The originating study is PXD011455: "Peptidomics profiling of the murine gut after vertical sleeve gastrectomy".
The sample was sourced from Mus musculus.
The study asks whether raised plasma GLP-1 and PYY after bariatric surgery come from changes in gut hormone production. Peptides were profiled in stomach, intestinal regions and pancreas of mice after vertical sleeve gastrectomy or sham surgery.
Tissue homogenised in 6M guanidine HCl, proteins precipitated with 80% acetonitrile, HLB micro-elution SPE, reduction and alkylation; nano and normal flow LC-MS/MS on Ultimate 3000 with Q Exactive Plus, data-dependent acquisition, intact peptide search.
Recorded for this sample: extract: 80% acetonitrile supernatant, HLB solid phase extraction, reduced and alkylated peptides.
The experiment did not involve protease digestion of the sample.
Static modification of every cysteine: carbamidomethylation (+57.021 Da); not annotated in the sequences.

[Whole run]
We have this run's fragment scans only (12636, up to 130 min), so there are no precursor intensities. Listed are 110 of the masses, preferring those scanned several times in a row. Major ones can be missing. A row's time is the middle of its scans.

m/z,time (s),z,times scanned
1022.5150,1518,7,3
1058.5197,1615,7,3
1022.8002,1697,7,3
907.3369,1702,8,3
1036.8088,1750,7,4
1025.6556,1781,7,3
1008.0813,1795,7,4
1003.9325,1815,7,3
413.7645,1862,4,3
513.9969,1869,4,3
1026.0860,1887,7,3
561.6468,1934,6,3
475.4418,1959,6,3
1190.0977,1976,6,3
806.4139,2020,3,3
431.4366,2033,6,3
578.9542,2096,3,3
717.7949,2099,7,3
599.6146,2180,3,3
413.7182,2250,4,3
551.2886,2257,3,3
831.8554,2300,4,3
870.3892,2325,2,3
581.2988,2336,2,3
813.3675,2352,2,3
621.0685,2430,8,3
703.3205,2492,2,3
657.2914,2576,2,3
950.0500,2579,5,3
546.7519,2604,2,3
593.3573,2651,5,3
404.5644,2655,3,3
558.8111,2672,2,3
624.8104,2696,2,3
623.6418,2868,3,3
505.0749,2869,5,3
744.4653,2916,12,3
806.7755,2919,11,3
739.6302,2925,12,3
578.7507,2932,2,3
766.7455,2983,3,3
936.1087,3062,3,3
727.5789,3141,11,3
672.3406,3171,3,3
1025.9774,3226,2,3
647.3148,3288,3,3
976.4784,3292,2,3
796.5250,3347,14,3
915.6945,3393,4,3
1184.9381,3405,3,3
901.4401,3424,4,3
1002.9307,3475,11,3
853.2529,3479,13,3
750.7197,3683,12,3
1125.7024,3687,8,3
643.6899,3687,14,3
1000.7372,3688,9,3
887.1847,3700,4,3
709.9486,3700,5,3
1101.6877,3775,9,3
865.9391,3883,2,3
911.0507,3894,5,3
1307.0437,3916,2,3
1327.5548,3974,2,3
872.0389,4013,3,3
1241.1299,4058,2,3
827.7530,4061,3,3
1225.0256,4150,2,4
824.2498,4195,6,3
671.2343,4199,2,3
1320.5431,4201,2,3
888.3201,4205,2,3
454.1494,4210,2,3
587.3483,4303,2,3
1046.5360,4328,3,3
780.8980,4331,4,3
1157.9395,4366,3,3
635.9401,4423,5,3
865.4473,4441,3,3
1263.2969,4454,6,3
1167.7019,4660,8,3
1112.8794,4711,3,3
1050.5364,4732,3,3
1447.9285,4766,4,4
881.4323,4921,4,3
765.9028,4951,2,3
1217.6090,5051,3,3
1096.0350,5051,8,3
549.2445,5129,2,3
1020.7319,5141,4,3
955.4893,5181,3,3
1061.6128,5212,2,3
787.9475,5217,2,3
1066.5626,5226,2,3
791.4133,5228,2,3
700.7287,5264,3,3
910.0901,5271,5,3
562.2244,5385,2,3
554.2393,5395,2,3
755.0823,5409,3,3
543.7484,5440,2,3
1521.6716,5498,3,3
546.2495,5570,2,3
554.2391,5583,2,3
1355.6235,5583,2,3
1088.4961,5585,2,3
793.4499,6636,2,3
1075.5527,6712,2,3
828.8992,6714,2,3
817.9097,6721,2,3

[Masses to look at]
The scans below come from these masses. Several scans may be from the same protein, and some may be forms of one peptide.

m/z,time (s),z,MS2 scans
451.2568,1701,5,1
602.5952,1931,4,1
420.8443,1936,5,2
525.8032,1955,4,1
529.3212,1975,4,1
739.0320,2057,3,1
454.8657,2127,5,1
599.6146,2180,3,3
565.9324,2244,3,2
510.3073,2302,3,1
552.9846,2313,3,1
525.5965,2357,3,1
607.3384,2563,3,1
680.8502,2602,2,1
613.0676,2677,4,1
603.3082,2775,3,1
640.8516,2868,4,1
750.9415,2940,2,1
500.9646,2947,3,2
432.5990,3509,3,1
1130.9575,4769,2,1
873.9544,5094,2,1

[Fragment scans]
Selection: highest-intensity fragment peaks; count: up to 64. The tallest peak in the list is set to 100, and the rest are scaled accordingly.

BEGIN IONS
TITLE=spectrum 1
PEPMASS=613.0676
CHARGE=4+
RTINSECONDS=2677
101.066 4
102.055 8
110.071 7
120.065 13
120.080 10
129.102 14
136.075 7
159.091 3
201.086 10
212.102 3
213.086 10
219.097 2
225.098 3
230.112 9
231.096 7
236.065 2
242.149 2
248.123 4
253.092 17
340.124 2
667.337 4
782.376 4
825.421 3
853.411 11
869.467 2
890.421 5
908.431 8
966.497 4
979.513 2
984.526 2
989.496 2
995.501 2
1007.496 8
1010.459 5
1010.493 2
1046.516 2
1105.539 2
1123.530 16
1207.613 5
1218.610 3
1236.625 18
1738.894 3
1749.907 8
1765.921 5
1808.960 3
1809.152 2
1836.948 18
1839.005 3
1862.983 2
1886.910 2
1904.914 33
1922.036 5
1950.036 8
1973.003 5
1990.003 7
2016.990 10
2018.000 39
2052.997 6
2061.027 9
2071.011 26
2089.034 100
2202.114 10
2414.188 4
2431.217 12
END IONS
Fragment annotation: [(120.065, "y1"), (248.123, "y2"), (253.092, "b2"), (340.124, "b3"), (1010.459, "b9"), (1236.625, "b11"), (667.337, "b12 2+"), (1904.914, "b17"), (2018.000, "b18"), (2089.034, "b19"), (2202.114, "b20"), (102.055, "y1-H2O"), (230.112, "y2-H2O"), (231.096, "y2-NH3"), (1105.539, "b10-H2O"), (1218.610, "b11-H2O"), (1886.910, "b17-H2O"), (2071.011, "b19-H2O"), (225.098, "a2"), (1990.003, "a18"), (2061.027, "a19"), (242.149, "int IQ"), (110.071, "immonium H")]
Interpretation: DHSGVQRTELLPGDRENLAIQT
Match confidence: 99%
From: Insulin-like growth factor-binding protein 7 (Igfbp7, Q61581)

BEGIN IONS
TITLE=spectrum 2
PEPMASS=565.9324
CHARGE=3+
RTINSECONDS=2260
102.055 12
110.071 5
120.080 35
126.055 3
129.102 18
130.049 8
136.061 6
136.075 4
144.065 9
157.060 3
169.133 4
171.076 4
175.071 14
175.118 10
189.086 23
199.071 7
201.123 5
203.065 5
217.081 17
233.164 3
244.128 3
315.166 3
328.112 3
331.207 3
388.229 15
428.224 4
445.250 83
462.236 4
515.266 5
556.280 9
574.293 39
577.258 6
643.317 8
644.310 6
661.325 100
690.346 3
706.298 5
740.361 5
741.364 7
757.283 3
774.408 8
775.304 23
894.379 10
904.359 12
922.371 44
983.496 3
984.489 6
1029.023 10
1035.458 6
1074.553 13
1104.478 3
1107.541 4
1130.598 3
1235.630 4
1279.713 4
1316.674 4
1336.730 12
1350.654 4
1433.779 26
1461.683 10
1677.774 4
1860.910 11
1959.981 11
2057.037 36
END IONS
Fragment annotation: [(175.118, "y1"), (331.207, "y3"), (388.229, "y4"), (445.250, "y5"), (574.293, "y6"), (661.325, "y7"), (774.408, "y8"), (1107.541, "y11"), (1235.630, "y12"), (1350.654, "y13"), (740.361, "y14 2+"), (217.081, "b2"), (775.304, "b7"), (922.371, "b8"), (1035.458, "b9"), (428.224, "y5-NH3"), (556.280, "y6-H2O"), (643.317, "y7-H2O"), (1461.683, "y14-H2O"), (199.071, "b2-H2O"), (328.112, "b3-H2O"), (904.359, "b8-H2O"), (1104.478, "b10-H2O"), (189.086, "a2"), (894.379, "a8"), (201.123, "int LS"), (244.128, "int DK"), (315.166, "int KGE"), (462.236, "int KGEF"), (102.055, "immonium E"), (120.080, "immonium F")]
Interpretation: DTEDKGEFLSEGGGVR
Match confidence: 99%
From: Fibrinogen alpha chain (Fga, E9PV24)

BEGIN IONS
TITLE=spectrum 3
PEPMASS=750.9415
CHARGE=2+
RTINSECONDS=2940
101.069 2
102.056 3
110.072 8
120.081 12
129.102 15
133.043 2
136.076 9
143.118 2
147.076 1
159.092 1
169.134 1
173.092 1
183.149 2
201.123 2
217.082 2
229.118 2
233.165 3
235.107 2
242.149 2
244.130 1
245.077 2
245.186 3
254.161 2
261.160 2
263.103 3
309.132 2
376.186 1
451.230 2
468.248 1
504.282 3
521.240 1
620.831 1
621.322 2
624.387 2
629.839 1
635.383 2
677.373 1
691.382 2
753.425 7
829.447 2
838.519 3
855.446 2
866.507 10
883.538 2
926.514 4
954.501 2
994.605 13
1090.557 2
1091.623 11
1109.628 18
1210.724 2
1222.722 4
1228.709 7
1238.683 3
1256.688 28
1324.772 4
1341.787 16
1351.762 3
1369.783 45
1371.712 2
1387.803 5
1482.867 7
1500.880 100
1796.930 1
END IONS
Fragment annotation: [(245.186, "y2"), (635.383, "y5"), (254.161, "b2"), (624.387, "b5"), (753.425, "b6"), (866.507, "b7"), (994.605, "b8"), (1109.628, "b9"), (1256.688, "b10"), (1369.783, "b11"), (1091.623, "b9-H2O"), (1238.683, "b10-H2O"), (1351.762, "b11-H2O"), (838.519, "a7"), (1228.709, "a10"), (1341.787, "a11"), (1500.880, "p"), (376.186, "int DFL"), (504.282, "int IKDF"), (102.056, "immonium E"), (120.081, "immonium F")]
Interpretation: PRKIEEIKDFLL
Match confidence: 99%
From: Large ribosomal subunit protein eL38 (Rpl38, Q9JJI8)

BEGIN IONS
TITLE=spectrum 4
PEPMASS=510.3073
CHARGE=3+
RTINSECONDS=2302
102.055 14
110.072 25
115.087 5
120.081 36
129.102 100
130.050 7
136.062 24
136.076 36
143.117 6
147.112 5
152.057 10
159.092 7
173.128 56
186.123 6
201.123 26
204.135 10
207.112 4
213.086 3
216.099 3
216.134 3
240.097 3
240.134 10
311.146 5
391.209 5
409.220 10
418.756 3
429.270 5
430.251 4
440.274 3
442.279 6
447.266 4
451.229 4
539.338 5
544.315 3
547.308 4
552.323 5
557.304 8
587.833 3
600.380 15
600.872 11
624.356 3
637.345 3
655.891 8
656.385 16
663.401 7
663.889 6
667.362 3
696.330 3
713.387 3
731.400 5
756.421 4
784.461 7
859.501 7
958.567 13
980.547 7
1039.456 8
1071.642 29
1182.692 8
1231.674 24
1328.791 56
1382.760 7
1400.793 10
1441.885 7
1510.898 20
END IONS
Fragment annotation: [(147.112, "y1"), (204.135, "y2"), (731.400, "y6"), (859.501, "y7"), (430.251, "y7 2+"), (958.567, "y8"), (1071.642, "y9"), (600.380, "y10 2+"), (1328.791, "y11"), (1441.885, "y12"), (201.123, "b2"), (663.401, "b11 2+"), (129.102, "y1-H2O"), (186.123, "y2-H2O"), (713.387, "y6-H2O"), (655.891, "y11-H2O 2+"), (656.385, "y11-NH3 2+"), (173.128, "a2"), (102.055, "immonium E")]
Interpretation: SLEKLVKERLEGK
Match confidence: 99%
From: Putative glutathione-specific gamma-glutamylcyclotransferase 2 (Chac2, Q9CQG1)

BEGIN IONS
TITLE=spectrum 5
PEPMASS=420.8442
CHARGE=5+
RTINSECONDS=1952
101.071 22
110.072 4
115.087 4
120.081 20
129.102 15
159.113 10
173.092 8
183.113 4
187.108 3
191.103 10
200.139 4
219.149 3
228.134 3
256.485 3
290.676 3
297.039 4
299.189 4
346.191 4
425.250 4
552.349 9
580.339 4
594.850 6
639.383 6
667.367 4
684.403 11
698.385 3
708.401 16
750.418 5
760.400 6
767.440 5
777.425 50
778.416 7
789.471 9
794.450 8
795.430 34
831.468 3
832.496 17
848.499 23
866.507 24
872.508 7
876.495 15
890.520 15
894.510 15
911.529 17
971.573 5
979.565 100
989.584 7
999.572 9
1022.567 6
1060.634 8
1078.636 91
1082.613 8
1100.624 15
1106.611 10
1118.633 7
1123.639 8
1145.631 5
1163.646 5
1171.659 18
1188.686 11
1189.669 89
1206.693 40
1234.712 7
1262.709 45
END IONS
Fragment annotation: [(191.103, "y2"), (832.496, "y8"), (979.565, "y9"), (1078.636, "y10"), (1206.693, "y11"), (639.383, "y18 3+"), (580.339, "b6"), (290.676, "b6 2+"), (708.401, "b7"), (795.430, "b8"), (894.510, "b9"), (1022.567, "b10"), (173.092, "y2-H2O"), (1060.634, "y10-H2O"), (1188.686, "y11-H2O"), (1189.669, "y11-NH3"), (594.850, "y11-H2O 2+"), (346.191, "b7-NH3 2+"), (777.425, "b8-H2O"), (778.416, "b8-NH3"), (876.495, "b9-H2O"), (911.529, "b17-NH3 2+"), (552.349, "a6"), (767.440, "a8"), (866.507, "a9"), (159.113, "int SV-CO"), (187.108, "int SV"), (200.139, "int VQ-CO"), (228.134, "int VQ"), (101.071, "immonium Q"), (120.081, "immonium F")]
Interpretation: PSKGPLQSVQVFGRKKTATA
Match confidence: 90%
From: Small ribosomal subunit protein uS9 (Rps16, P14131)

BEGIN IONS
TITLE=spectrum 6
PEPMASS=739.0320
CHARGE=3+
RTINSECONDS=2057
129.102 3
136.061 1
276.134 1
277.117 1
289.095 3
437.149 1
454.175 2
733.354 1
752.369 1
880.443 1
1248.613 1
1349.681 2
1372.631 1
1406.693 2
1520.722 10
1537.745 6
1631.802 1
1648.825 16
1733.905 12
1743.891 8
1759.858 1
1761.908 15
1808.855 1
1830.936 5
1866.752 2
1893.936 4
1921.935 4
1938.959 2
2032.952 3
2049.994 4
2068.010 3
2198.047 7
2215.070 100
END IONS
Fragment annotation: [(454.175, "y3"), (1248.613, "b12"), (1406.693, "b14"), (1520.722, "b15"), (1648.825, "b16"), (1761.908, "b17"), (1921.935, "b18"), (2049.994, "b19"), (276.134, "y2-H2O"), (277.117, "y2-NH3"), (437.149, "y3-NH3"), (1631.802, "b16-NH3"), (1743.891, "b17-H2O"), (2032.952, "b19-NH3"), (1733.905, "a17"), (1893.936, "a18"), (733.354, "p-NH3 3+"), (2215.070, "p")]
Interpretation: [+42.0106]-ANRGATRPNGPNTGNKICQF
Match confidence: 90%
From: Ras-related protein Rab-5A (Rab5a, Q9CQD1)

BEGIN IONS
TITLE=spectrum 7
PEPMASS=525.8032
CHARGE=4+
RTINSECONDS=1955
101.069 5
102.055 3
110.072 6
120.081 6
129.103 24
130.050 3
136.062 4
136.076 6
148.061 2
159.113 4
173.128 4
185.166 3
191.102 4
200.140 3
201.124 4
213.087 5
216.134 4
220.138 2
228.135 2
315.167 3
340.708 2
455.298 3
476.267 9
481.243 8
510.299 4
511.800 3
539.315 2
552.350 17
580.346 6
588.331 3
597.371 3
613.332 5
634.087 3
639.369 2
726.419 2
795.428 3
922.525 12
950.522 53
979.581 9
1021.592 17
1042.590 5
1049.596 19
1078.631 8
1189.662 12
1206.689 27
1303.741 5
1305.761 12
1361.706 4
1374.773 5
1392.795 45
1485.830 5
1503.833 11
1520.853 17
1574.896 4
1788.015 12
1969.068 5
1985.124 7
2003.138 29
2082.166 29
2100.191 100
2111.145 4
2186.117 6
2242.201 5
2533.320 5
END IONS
The same neutral mass as scan 5, in a different charge state and at about the same time. The peaks in common include that scan's b6, b8, y2, y9, y10, y11 and y18 3+.
Fragment annotation: [(191.102, "y2"), (979.581, "y9"), (1078.631, "y10"), (1206.689, "y11"), (1305.761, "y12"), (1392.795, "y13"), (1520.853, "y14"), (1788.015, "y17"), (639.369, "y18 3+"), (2003.138, "y19"), (580.346, "b6"), (795.428, "b8"), (1189.662, "y11-NH3"), (1374.773, "y13-H2O"), (1503.833, "y14-NH3"), (1985.124, "y19-H2O"), (552.350, "a6"), (2100.191, "p"), (315.167, "int QSV"), (101.069, "immonium Q"), (120.081, "immonium F")]
Interpretation: PSKGPLQSVQVFGRKKTATA
Match confidence: 99%
From: Small ribosomal subunit protein uS9 (Rps16, P14131)

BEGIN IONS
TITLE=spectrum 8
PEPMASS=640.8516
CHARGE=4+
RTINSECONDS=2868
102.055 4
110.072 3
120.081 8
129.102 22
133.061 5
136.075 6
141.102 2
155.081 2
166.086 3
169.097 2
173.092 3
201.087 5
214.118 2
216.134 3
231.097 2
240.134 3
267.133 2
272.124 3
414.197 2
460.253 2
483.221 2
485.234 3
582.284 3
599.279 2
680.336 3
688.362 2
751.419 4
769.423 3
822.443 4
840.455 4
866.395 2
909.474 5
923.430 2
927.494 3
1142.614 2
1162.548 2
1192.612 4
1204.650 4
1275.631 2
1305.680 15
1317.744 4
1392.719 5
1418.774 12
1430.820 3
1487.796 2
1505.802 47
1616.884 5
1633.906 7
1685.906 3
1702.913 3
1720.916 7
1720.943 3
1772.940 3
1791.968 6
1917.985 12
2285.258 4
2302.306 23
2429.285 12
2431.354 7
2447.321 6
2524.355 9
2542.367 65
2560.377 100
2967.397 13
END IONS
Fragment annotation: [(460.253, "y4"), (688.362, "y6"), (1192.612, "y10"), (1305.680, "y11"), (1418.774, "y12"), (1505.802, "y13"), (1633.906, "y14"), (1720.943, "y15"), (1791.968, "y16"), (2302.306, "y21"), (2431.354, "y22"), (769.423, "b7"), (840.455, "b8"), (927.494, "b9"), (1142.614, "b11"), (2429.285, "b22"), (1487.796, "y13-H2O"), (1616.884, "y14-NH3"), (1702.913, "y15-H2O"), (2285.258, "y21-NH3"), (751.419, "b7-H2O"), (822.443, "b8-H2O"), (909.474, "b9-H2O"), (102.055, "a1"), (231.097, "a2"), (2560.377, "p"), (136.075, "immonium Y")]
Interpretation: EEGARLLASKSLLNRYAVEGRDL
Match confidence: 99%
From: Translocon-associated protein subunit beta (Ssr2, Q9CPW5)

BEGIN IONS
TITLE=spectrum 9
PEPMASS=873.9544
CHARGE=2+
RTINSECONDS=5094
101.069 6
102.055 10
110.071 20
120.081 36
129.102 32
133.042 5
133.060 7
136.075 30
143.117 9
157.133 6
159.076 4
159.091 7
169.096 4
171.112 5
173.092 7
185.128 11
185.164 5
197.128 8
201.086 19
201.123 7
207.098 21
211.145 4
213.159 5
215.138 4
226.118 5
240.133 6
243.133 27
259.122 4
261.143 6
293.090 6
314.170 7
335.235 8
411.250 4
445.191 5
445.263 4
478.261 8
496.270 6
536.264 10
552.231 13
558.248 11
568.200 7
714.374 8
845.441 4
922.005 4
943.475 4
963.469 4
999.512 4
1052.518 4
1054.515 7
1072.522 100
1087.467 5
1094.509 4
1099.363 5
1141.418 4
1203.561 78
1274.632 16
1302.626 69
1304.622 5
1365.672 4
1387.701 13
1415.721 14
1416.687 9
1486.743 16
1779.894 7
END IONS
Fragment annotation: [(261.143, "y2"), (445.263, "y4"), (445.191, "b4"), (714.374, "b6"), (943.475, "b9"), (1072.522, "b10"), (1203.561, "b11"), (1302.626, "b12"), (1415.721, "b13"), (1486.743, "b14"), (243.133, "y2-H2O"), (314.170, "y3-H2O"), (1054.515, "b10-H2O"), (102.055, "a1"), (1274.632, "a12"), (157.133, "int LA-CO"), (159.076, "int GT"), (173.092, "int TA"), (185.128, "int LA"), (185.164, "int VI-CO"), (201.086, "int AE"), (213.159, "int VI")]
Interpretation: [+42.0106]-SSEVIRGTAEMVLAEL
Match confidence: 99%
From: Asparagine--tRNA ligase, cytoplasmic (Nars1, Q8BP47)

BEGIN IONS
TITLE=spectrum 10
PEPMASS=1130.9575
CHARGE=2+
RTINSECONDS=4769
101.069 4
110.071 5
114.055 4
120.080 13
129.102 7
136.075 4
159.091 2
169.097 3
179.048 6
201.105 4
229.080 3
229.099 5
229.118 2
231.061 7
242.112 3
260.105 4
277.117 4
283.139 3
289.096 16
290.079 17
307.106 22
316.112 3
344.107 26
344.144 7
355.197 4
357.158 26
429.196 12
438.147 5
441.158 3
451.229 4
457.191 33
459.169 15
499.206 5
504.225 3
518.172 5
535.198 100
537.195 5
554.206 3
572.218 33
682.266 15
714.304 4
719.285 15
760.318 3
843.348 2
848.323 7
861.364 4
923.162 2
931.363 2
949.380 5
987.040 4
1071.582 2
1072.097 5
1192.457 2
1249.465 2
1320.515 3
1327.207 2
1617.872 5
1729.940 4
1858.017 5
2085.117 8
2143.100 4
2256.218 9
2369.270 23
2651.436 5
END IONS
Fragment annotation: [(179.048, "y1"), (307.106, "y2"), (438.147, "y3"), (535.198, "y4"), (682.266, "y5"), (114.055, "b1"), (229.080, "b2"), (344.107, "b3"), (457.191, "b4"), (572.218, "b5"), (719.285, "b6"), (848.323, "b7"), (949.380, "b8"), (1192.457, "b11"), (1320.515, "b13"), (289.096, "y2-H2O"), (290.079, "y2-NH3"), (518.172, "y4-NH3"), (554.206, "b5-H2O"), (931.363, "b8-H2O"), (316.112, "a3"), (429.196, "a4"), (201.105, "int PM-CO"), (229.099, "int PM"), (229.118, "int DL"), (231.061, "int DD"), (260.105, "int MQ"), (277.117, "int FE"), (344.144, "int DDL"), (357.158, "int PMQ"), (459.169, "int DDLD"), (504.225, "int FPMQ"), (101.069, "immonium Q"), (120.080, "immonium F")]
Interpretation: [+42.0106]-ADDLDFETGDAGASATFPMQC
Match confidence: 99%
From: Eukaryotic translation initiation factor 5A-1 (Eif5a, P63242)

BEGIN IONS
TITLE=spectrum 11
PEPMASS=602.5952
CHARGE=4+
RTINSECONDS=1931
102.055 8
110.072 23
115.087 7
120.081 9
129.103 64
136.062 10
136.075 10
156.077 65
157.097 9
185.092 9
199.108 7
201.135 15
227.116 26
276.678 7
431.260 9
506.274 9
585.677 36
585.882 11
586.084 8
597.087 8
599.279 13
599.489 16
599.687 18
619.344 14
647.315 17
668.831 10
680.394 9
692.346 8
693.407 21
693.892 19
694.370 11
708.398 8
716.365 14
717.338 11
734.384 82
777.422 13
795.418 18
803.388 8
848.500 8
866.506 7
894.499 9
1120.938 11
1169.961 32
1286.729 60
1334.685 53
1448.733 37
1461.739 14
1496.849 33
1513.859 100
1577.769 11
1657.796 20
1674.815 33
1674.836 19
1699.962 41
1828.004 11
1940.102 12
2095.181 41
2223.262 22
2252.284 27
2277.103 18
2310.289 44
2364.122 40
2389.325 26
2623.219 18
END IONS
Against scan 5, this peptide measures about 307.17 Da heavier. Recurring here: that scan's b7 and b9. Shifted by that mass: scan 5's y9 to 1286.729 (y12 here), y11 to 1513.859 (y14 here).
Fragment annotation: [(156.077, "y1"), (227.116, "y2"), (1286.729, "y12"), (693.407, "y13 2+"), (1513.859, "y14"), (1699.962, "y16"), (1828.004, "y17"), (2095.181, "y20"), (2223.262, "y21"), (2310.289, "y22"), (185.092, "b2"), (157.097, "b3 2+"), (708.398, "b7"), (894.499, "b9"), (2252.284, "b22"), (1496.849, "y14-NH3"), (777.422, "b8-H2O"), (866.506, "a9"), (110.072, "immonium H"), (120.081, "immonium F")]
Interpretation: PSKGPLQSVQVFGRKKTATAVAH
Match confidence: 90%
From: Small ribosomal subunit protein uS9 (Rps16, P14131)

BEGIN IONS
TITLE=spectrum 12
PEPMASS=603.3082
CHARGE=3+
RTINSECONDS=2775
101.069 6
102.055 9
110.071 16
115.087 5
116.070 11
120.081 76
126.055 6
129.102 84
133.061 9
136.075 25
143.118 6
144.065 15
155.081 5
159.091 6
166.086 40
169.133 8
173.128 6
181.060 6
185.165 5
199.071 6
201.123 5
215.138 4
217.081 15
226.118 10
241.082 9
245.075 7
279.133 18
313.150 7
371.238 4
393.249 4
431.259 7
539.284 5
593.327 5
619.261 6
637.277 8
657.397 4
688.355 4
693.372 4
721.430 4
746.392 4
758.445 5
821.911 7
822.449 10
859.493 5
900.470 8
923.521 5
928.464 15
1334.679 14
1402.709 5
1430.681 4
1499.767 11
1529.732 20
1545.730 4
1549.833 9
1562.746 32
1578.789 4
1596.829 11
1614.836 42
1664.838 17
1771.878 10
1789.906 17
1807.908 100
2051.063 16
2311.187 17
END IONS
Fragment annotation: [(166.086, "y1"), (593.327, "y5"), (721.430, "y6"), (923.521, "y8"), (1334.679, "y11"), (1549.833, "y13"), (1664.838, "y14"), (144.065, "b1"), (637.277, "b5"), (1529.732, "b13"), (821.911, "b14 2+"), (241.082, "b2-H2O"), (619.261, "b5-H2O"), (116.070, "a1"), (1807.908, "p"), (102.055, "immonium E"), (120.081, "immonium F"), (136.075, "immonium Y")]
Interpretation: [+42.0106]-TDSKYFTTTKKGEIF
Match confidence: 99%
From: AP-1 complex subunit beta-1 (Ap1b1, O35643)

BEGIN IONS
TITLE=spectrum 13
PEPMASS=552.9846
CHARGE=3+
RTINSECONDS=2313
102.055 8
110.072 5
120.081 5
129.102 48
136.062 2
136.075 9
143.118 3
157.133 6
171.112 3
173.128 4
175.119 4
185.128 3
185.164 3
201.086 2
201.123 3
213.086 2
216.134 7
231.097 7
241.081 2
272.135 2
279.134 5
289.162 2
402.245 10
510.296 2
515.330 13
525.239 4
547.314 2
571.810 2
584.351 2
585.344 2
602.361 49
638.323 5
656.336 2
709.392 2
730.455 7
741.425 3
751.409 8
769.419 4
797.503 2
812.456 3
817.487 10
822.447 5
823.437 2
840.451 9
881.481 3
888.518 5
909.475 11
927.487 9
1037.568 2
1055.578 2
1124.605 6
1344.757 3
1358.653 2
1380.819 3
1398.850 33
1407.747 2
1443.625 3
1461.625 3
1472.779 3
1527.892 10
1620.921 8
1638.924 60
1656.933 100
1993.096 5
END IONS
Against scan 8, the neutral mass is about 903.45 Da lighter. The peaks in common include scan 8's b7, b8 and b9. Moved by the same mass: scan 8's y10 to 289.162 (y2 here), y11 to 402.245 (y3 here), y12 to 515.330 (y4 here), y13 to 602.361 (y5 here), y14 to 730.455 (y6 here).
Fragment annotation: [(175.119, "y1"), (289.162, "y2"), (402.245, "y3"), (515.330, "y4"), (602.361, "y5"), (730.455, "y6"), (817.487, "y7"), (888.518, "y8"), (1398.850, "y13"), (1527.892, "y14"), (656.336, "b6"), (769.419, "b7"), (840.451, "b8"), (927.487, "b9"), (1055.578, "b10"), (571.810, "b11 2+"), (272.135, "y2-NH3"), (584.351, "y5-H2O"), (241.081, "b2-H2O"), (525.239, "b5-H2O"), (638.323, "b6-H2O"), (751.409, "b7-H2O"), (822.447, "b8-H2O"), (909.475, "b9-H2O"), (1037.568, "b10-H2O"), (1124.605, "b11-H2O"), (102.055, "a1"), (231.097, "a2"), (741.425, "a7"), (812.456, "a8"), (1656.933, "p"), (157.133, "int LA-CO"), (173.128, "int SL-CO"), (185.128, "int LA"), (201.123, "int SL"), (216.134, "int SK")]
Interpretation: EEGARLLASKSLLNR
Match confidence: 99%
From: Translocon-associated protein subunit beta (Ssr2, Q9CPW5)

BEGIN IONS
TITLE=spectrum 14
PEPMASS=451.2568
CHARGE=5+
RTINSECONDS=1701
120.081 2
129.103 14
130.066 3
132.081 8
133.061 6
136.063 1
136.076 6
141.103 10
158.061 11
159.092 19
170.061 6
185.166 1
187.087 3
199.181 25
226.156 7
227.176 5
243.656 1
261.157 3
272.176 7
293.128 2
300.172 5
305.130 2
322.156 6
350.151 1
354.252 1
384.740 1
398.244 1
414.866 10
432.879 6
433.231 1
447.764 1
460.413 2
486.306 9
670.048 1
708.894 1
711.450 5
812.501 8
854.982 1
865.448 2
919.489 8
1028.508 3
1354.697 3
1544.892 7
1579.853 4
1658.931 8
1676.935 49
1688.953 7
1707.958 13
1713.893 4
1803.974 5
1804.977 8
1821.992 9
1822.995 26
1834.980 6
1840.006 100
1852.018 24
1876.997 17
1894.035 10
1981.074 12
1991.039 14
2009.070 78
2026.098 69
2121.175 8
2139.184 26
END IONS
Fragment annotation: [(133.061, "y1"), (261.157, "y2"), (486.306, "y4"), (243.656, "y4 2+"), (711.450, "y6"), (812.501, "y7"), (1676.935, "y14"), (1840.006, "y15"), (2026.098, "y16"), (2139.184, "y17"), (227.176, "b2"), (398.244, "y7-NH3 2+"), (1658.931, "y14-H2O"), (1821.992, "y15-H2O"), (1822.995, "y15-NH3"), (2009.070, "y16-NH3"), (2121.175, "y17-H2O"), (199.181, "a2"), (226.156, "int PK"), (272.176, "int LW-CO"), (300.172, "int LW"), (322.156, "int WY-CO"), (350.151, "int WY"), (354.252, "int KPK"), (136.076, "immonium Y"), (159.092, "immonium W")]
Interpretation: LLWYSSKRKYDTPKPKKN
Match confidence: 99%
From: Translocon-associated protein subunit beta (Ssr2, Q9CPW5)

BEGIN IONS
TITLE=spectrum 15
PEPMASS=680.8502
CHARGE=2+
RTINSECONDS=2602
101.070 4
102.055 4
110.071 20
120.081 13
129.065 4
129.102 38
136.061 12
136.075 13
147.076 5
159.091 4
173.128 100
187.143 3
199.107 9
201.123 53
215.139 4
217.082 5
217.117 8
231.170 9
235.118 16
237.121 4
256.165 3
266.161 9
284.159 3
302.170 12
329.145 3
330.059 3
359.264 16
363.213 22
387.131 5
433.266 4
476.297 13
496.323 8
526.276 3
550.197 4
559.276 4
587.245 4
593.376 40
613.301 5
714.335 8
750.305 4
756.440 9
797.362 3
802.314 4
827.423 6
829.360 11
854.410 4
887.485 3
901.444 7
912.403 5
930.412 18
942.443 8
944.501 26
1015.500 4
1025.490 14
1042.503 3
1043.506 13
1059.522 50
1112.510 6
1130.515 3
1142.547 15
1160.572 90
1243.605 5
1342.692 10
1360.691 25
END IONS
Fragment annotation: [(887.485, "y9"), (944.501, "y10"), (1059.522, "y11"), (1160.572, "y12"), (201.123, "b2"), (302.170, "b3"), (1243.605, "b13"), (1042.503, "y11-NH3"), (1142.547, "y12-H2O"), (284.159, "b3-H2O"), (613.301, "b13-H2O 2+"), (173.128, "a2"), (1360.691, "p"), (187.143, "int LT-CO"), (215.139, "int LT"), (217.082, "int TD"), (102.055, "immonium E")]
Interpretation: TVTDGGKPELTGSV
Match confidence: 90%
From: Protocadherin alpha-4 (Pcdha4, O88689)

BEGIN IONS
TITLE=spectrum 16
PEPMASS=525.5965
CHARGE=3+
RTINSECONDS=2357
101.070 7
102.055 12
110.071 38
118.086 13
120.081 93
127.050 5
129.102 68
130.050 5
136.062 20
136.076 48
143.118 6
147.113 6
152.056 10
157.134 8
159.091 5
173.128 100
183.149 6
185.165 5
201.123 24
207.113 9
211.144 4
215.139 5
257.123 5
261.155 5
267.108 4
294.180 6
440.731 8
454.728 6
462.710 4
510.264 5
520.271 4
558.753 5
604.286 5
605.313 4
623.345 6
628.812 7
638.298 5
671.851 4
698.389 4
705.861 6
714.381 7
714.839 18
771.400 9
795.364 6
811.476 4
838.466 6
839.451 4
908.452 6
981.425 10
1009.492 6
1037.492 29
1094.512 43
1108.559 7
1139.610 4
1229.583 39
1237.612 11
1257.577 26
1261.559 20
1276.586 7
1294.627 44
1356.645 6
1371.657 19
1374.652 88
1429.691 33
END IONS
Fragment annotation: [(118.086, "y1"), (1261.559, "y10"), (1374.652, "y11"), (201.123, "b2"), (698.389, "b6"), (811.476, "b7"), (1108.559, "b9"), (1237.612, "b10"), (1294.627, "b11"), (1356.645, "y11-H2O"), (173.128, "a2"), (102.055, "immonium E"), (110.071, "immonium H"), (136.076, "immonium Y")]
Interpretation: SLINRNICHEGYV
Match confidence: 99%
From: Gastrin-releasing peptide receptor (Grpr, P21729)

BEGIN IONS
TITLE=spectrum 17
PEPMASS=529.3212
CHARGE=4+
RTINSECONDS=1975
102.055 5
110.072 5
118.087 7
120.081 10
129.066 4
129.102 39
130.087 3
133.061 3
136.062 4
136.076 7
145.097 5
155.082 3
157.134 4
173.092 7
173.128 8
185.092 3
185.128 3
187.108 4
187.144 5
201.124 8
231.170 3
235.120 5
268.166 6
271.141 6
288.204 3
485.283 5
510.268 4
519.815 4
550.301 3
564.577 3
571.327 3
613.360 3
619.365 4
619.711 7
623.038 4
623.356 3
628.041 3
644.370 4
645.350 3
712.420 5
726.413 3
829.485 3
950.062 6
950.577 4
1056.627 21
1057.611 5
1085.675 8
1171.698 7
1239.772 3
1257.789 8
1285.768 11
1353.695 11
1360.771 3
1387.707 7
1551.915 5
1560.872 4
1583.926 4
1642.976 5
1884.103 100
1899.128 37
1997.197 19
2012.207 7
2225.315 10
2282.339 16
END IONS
Fragment annotation: [(118.087, "y1"), (231.170, "y2"), (829.485, "y7"), (1085.675, "b10"), (1285.768, "b12"), (1642.976, "b15"), (1884.103, "b17"), (1997.197, "b18"), (1257.789, "a12"), (485.283, "int SRLQ"), (102.055, "immonium E")]
Interpretation: AAKKTKKSLESINSRLQLV
Match confidence: 90%
From: Large ribosomal subunit protein eL30 (Rpl30, P62889)

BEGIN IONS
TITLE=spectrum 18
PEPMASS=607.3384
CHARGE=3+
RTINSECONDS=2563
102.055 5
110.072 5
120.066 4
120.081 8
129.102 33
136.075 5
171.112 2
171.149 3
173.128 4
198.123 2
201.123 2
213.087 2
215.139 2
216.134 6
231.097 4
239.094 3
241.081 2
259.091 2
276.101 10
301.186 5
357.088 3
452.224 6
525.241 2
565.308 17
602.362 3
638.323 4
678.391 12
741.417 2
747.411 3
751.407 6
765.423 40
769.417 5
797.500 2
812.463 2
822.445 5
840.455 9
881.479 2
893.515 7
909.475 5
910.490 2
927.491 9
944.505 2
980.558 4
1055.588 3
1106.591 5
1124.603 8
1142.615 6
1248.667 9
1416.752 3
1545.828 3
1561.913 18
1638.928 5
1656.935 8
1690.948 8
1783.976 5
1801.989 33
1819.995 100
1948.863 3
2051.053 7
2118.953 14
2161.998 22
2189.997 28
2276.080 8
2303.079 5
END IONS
Relative to scan 13, this peptide measures about 163.06 Da heavier. The peaks in common include scan 13's b7, b8, b9 and b10. Moved by the same mass: scan 13's y2 to 452.224 (y3 here), y3 to 565.308 (y4 here), y4 to 678.391 (y5 here), y5 to 765.423 (y6 here), y6 to 893.515 (y7 here).
Fragment annotation: [(452.224, "y3"), (565.308, "y4"), (678.391, "y5"), (765.423, "y6"), (893.515, "y7"), (980.558, "y8"), (1561.913, "y14"), (1690.948, "y15"), (259.091, "b2"), (769.417, "b7"), (840.455, "b8"), (927.491, "b9"), (1055.588, "b10"), (1142.615, "b11"), (1638.928, "b15"), (747.411, "y6-H2O"), (241.081, "b2-H2O"), (525.241, "b5-H2O"), (638.323, "b6-H2O"), (751.407, "b7-H2O"), (822.445, "b8-H2O"), (909.475, "b9-H2O"), (1124.603, "b11-H2O"), (102.055, "a1"), (231.097, "a2"), (812.463, "a8"), (1819.995, "p"), (136.075, "immonium Y")]
Interpretation: EEGARLLASKSLLNRY
Match confidence: 99%
From: Translocon-associated protein subunit beta (Ssr2, Q9CPW5)

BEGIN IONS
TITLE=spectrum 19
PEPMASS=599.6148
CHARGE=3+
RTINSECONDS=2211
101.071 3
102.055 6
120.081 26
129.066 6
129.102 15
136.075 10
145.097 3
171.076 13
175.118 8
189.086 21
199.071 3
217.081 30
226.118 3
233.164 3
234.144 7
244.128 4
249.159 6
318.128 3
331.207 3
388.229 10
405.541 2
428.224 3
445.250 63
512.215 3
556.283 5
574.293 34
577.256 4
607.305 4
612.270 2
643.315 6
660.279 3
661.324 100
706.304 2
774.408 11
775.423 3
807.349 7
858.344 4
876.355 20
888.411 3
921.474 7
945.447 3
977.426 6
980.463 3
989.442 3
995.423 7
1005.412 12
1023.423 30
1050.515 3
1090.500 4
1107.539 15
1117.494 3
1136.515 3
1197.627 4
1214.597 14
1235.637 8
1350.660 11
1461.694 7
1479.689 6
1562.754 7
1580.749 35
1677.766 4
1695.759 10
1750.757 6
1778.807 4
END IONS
Compared with scan 2, this peptide measures about 101.05 Da heavier. Recurring here: scan 2's y4, y5, y6, y7, y8, y11, y12 and y13. Shifted by that mass: scan 2's b2 to 318.128 (b3 here), b7 to 876.355 (b8 here), b8 to 1023.423 (b9 here), b9 to 1136.515 (b10 here).
Fragment annotation: [(175.118, "y1"), (331.207, "y3"), (388.229, "y4"), (445.250, "y5"), (574.293, "y6"), (661.324, "y7"), (774.408, "y8"), (921.474, "y9"), (1050.515, "y10"), (1107.539, "y11"), (1235.637, "y12"), (1350.660, "y13"), (1479.689, "y14"), (1580.749, "y15"), (217.081, "b2"), (318.128, "b3"), (876.355, "b8"), (1023.423, "b9"), (512.215, "b9 2+"), (1136.515, "b10"), (612.270, "b11 2+"), (428.224, "y5-NH3"), (556.283, "y6-H2O"), (643.315, "y7-H2O"), (1461.694, "y14-H2O"), (1677.766, "y16-H2O"), (199.071, "b2-H2O"), (858.344, "b8-H2O"), (1005.412, "b9-H2O"), (189.086, "a2"), (995.423, "a9"), (244.128, "int DK"), (102.055, "immonium E"), (120.081, "immonium F")]
Interpretation: TDTEDKGEFLSEGGGVR
Match confidence: 99%
From: Fibrinogen alpha chain (Fga, E9PV24)

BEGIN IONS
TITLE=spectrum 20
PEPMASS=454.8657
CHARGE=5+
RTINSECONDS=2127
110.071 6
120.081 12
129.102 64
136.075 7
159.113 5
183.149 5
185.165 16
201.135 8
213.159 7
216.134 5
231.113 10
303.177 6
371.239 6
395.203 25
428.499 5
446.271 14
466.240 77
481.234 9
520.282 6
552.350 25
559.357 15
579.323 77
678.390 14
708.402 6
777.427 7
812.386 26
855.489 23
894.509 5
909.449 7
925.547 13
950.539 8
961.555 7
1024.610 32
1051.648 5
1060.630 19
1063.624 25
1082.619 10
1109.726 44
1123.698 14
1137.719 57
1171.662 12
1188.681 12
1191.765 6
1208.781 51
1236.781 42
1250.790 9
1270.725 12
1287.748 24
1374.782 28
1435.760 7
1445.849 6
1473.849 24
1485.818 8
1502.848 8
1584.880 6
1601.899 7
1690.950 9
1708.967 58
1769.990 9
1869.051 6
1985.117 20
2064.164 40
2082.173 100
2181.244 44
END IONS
Compared with scan 11, the neutral mass is about 137.06 Da lighter. Recurring here: scan 11's b7 and b9. Shifted by that mass: scan 11's y17 to 1690.950 (y16 here).
Fragment annotation: [(1690.950, "y16"), (708.402, "b7"), (894.509, "b9"), (2082.173, "b20"), (2181.244, "b21"), (777.427, "b8-H2O"), (2064.164, "b20-H2O"), (1082.619, "b21-NH3 2+"), (120.081, "immonium F")]
Interpretation: PSKGPLQSVQVFGRKKTATAVA
Match confidence: 60%
From: Small ribosomal subunit protein uS9 (Rps16, P14131), if the peptide is right

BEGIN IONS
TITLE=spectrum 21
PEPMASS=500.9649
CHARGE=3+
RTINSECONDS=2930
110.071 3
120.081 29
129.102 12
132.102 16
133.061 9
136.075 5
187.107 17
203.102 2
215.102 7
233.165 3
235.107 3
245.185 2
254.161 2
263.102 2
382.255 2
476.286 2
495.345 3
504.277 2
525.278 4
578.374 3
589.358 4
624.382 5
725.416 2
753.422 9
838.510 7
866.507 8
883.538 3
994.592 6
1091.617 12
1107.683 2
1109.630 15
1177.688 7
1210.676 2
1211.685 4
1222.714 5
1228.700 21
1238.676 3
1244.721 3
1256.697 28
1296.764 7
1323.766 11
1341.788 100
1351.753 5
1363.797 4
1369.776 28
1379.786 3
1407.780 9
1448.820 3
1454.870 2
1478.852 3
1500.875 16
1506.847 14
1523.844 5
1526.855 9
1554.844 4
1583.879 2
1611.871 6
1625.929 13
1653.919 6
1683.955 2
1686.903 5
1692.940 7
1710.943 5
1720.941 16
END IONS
Same neutral mass as scan 3, in a different charge state and at about the same time. Recurring here: scan 3's b5, b6, b7, b8, b9, b10, b11 and y2.
Fragment annotation: [(132.102, "y1"), (245.185, "y2"), (254.161, "b2"), (382.255, "b3"), (495.345, "b4"), (624.382, "b5"), (753.422, "b6"), (866.507, "b7"), (994.592, "b8"), (1109.630, "b9"), (1256.697, "b10"), (1369.776, "b11"), (1091.617, "b9-H2O"), (1238.676, "b10-H2O"), (838.510, "a7"), (1228.700, "a10"), (1341.788, "a11"), (1500.875, "p"), (504.277, "int IKDF"), (120.081, "immonium F")]
Interpretation: PRKIEEIKDFLL
Match confidence: 99%
From: Large ribosomal subunit protein eL38 (Rpl38, Q9JJI8)

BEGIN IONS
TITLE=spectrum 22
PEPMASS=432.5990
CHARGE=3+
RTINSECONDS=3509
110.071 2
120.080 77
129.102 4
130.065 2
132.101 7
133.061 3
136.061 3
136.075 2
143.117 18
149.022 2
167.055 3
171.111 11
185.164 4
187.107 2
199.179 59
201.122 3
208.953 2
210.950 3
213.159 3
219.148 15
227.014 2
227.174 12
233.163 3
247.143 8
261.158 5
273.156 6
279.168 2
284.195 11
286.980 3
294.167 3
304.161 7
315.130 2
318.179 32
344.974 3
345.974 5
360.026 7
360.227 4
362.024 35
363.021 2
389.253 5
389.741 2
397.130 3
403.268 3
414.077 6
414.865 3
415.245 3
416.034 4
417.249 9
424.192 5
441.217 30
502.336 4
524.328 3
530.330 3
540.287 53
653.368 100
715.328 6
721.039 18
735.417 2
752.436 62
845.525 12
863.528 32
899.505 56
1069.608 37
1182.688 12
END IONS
Fragment annotation: [(304.161, "y2"), (441.217, "y3"), (540.287, "y4"), (653.368, "y5"), (752.436, "y6"), (899.505, "y7"), (1069.608, "y9"), (1182.688, "y10"), (227.174, "b2"), (284.195, "b3"), (424.192, "y3-NH3"), (318.179, "y5-H2O 2+"), (199.179, "a2"), (143.117, "int LG-CO"), (171.111, "int LG"), (185.164, "int VL-CO"), (213.159, "int VL"), (219.148, "int FV-CO"), (233.163, "int LF-CO"), (247.143, "int FV"), (261.158, "int LF"), (294.167, "int HR"), (360.227, "int LFV"), (417.249, "int GLFV"), (110.071, "immonium H"), (120.080, "immonium F")]
Interpretation: LLGLFVLVHRE
Match confidence: 99%
From: Signal peptidase complex catalytic subunit SEC11A (Sec11a, Q9R0P6)

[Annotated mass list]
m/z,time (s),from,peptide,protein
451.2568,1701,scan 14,LLWYSSKRKYDTPKPKKN,Ssr2
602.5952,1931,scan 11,PSKGPLQSVQVFGRKKTATAVAH,Rps16
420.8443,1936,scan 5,PSKGPLQSVQVFGRKKTATA,Rps16
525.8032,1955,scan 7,PSKGPLQSVQVFGRKKTATA,Rps16
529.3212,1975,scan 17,AAKKTKKSLESINSRLQLV,Rpl30
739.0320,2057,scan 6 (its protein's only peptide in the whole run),[+42.0106]-ANRGATRPNGPNTGNKICQF,Rab5a (rests on one peptide)
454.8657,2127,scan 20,PSKGPLQSVQVFGRKKTATAVA (uncertain),"Rps16, if the peptide is right"
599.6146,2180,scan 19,TDTEDKGEFLSEGGGVR,Fga
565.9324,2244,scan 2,DTEDKGEFLSEGGGVR,Fga
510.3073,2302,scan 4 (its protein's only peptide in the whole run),SLEKLVKERLEGK,Chac2 (rests on one peptide)
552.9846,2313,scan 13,EEGARLLASKSLLNR,Ssr2
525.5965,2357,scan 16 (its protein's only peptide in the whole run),SLINRNICHEGYV,Grpr (rests on one peptide)
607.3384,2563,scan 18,EEGARLLASKSLLNRY,Ssr2
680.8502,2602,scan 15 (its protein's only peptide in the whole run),TVTDGGKPELTGSV,Pcdha4 (rests on one peptide)
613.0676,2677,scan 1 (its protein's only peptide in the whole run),DHSGVQRTELLPGDRENLAIQT,Igfbp7 (rests on one peptide)
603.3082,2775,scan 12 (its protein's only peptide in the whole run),[+42.0106]-TDSKYFTTTKKGEIF,Ap1b1 (rests on one peptide)
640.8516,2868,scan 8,EEGARLLASKSLLNRYAVEGRDL,Ssr2
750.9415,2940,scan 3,PRKIEEIKDFLL,Rpl38
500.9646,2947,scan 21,PRKIEEIKDFLL,Rpl38
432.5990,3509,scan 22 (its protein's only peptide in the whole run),LLGLFVLVHRE,Sec11a (rests on one peptide)
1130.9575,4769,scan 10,[+42.0106]-ADDLDFETGDAGASATFPMQC,Eif5a
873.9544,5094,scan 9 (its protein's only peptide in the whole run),[+42.0106]-SSEVIRGTAEMVLAEL,Nars1 (rests on one peptide)

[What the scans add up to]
- Scans 2 and 19: 2 peptides of Fibrinogen alpha chain (Fga, E9PV24). These scans cover residues 20-36 of its 789 residues.
- Scans 5, 7 and 11: 2 peptides of Small ribosomal subunit protein uS9 (Rps16, P14131). These scans cover residues 2-24 of its 146 residues. Scan 20 may belong here too.
- Scans 8, 13, 14 and 18: 4 peptides of Translocon-associated protein subunit beta (Ssr2, Q9CPW5). These scans cover residues 18-40 and 166-183 of its 183 residues.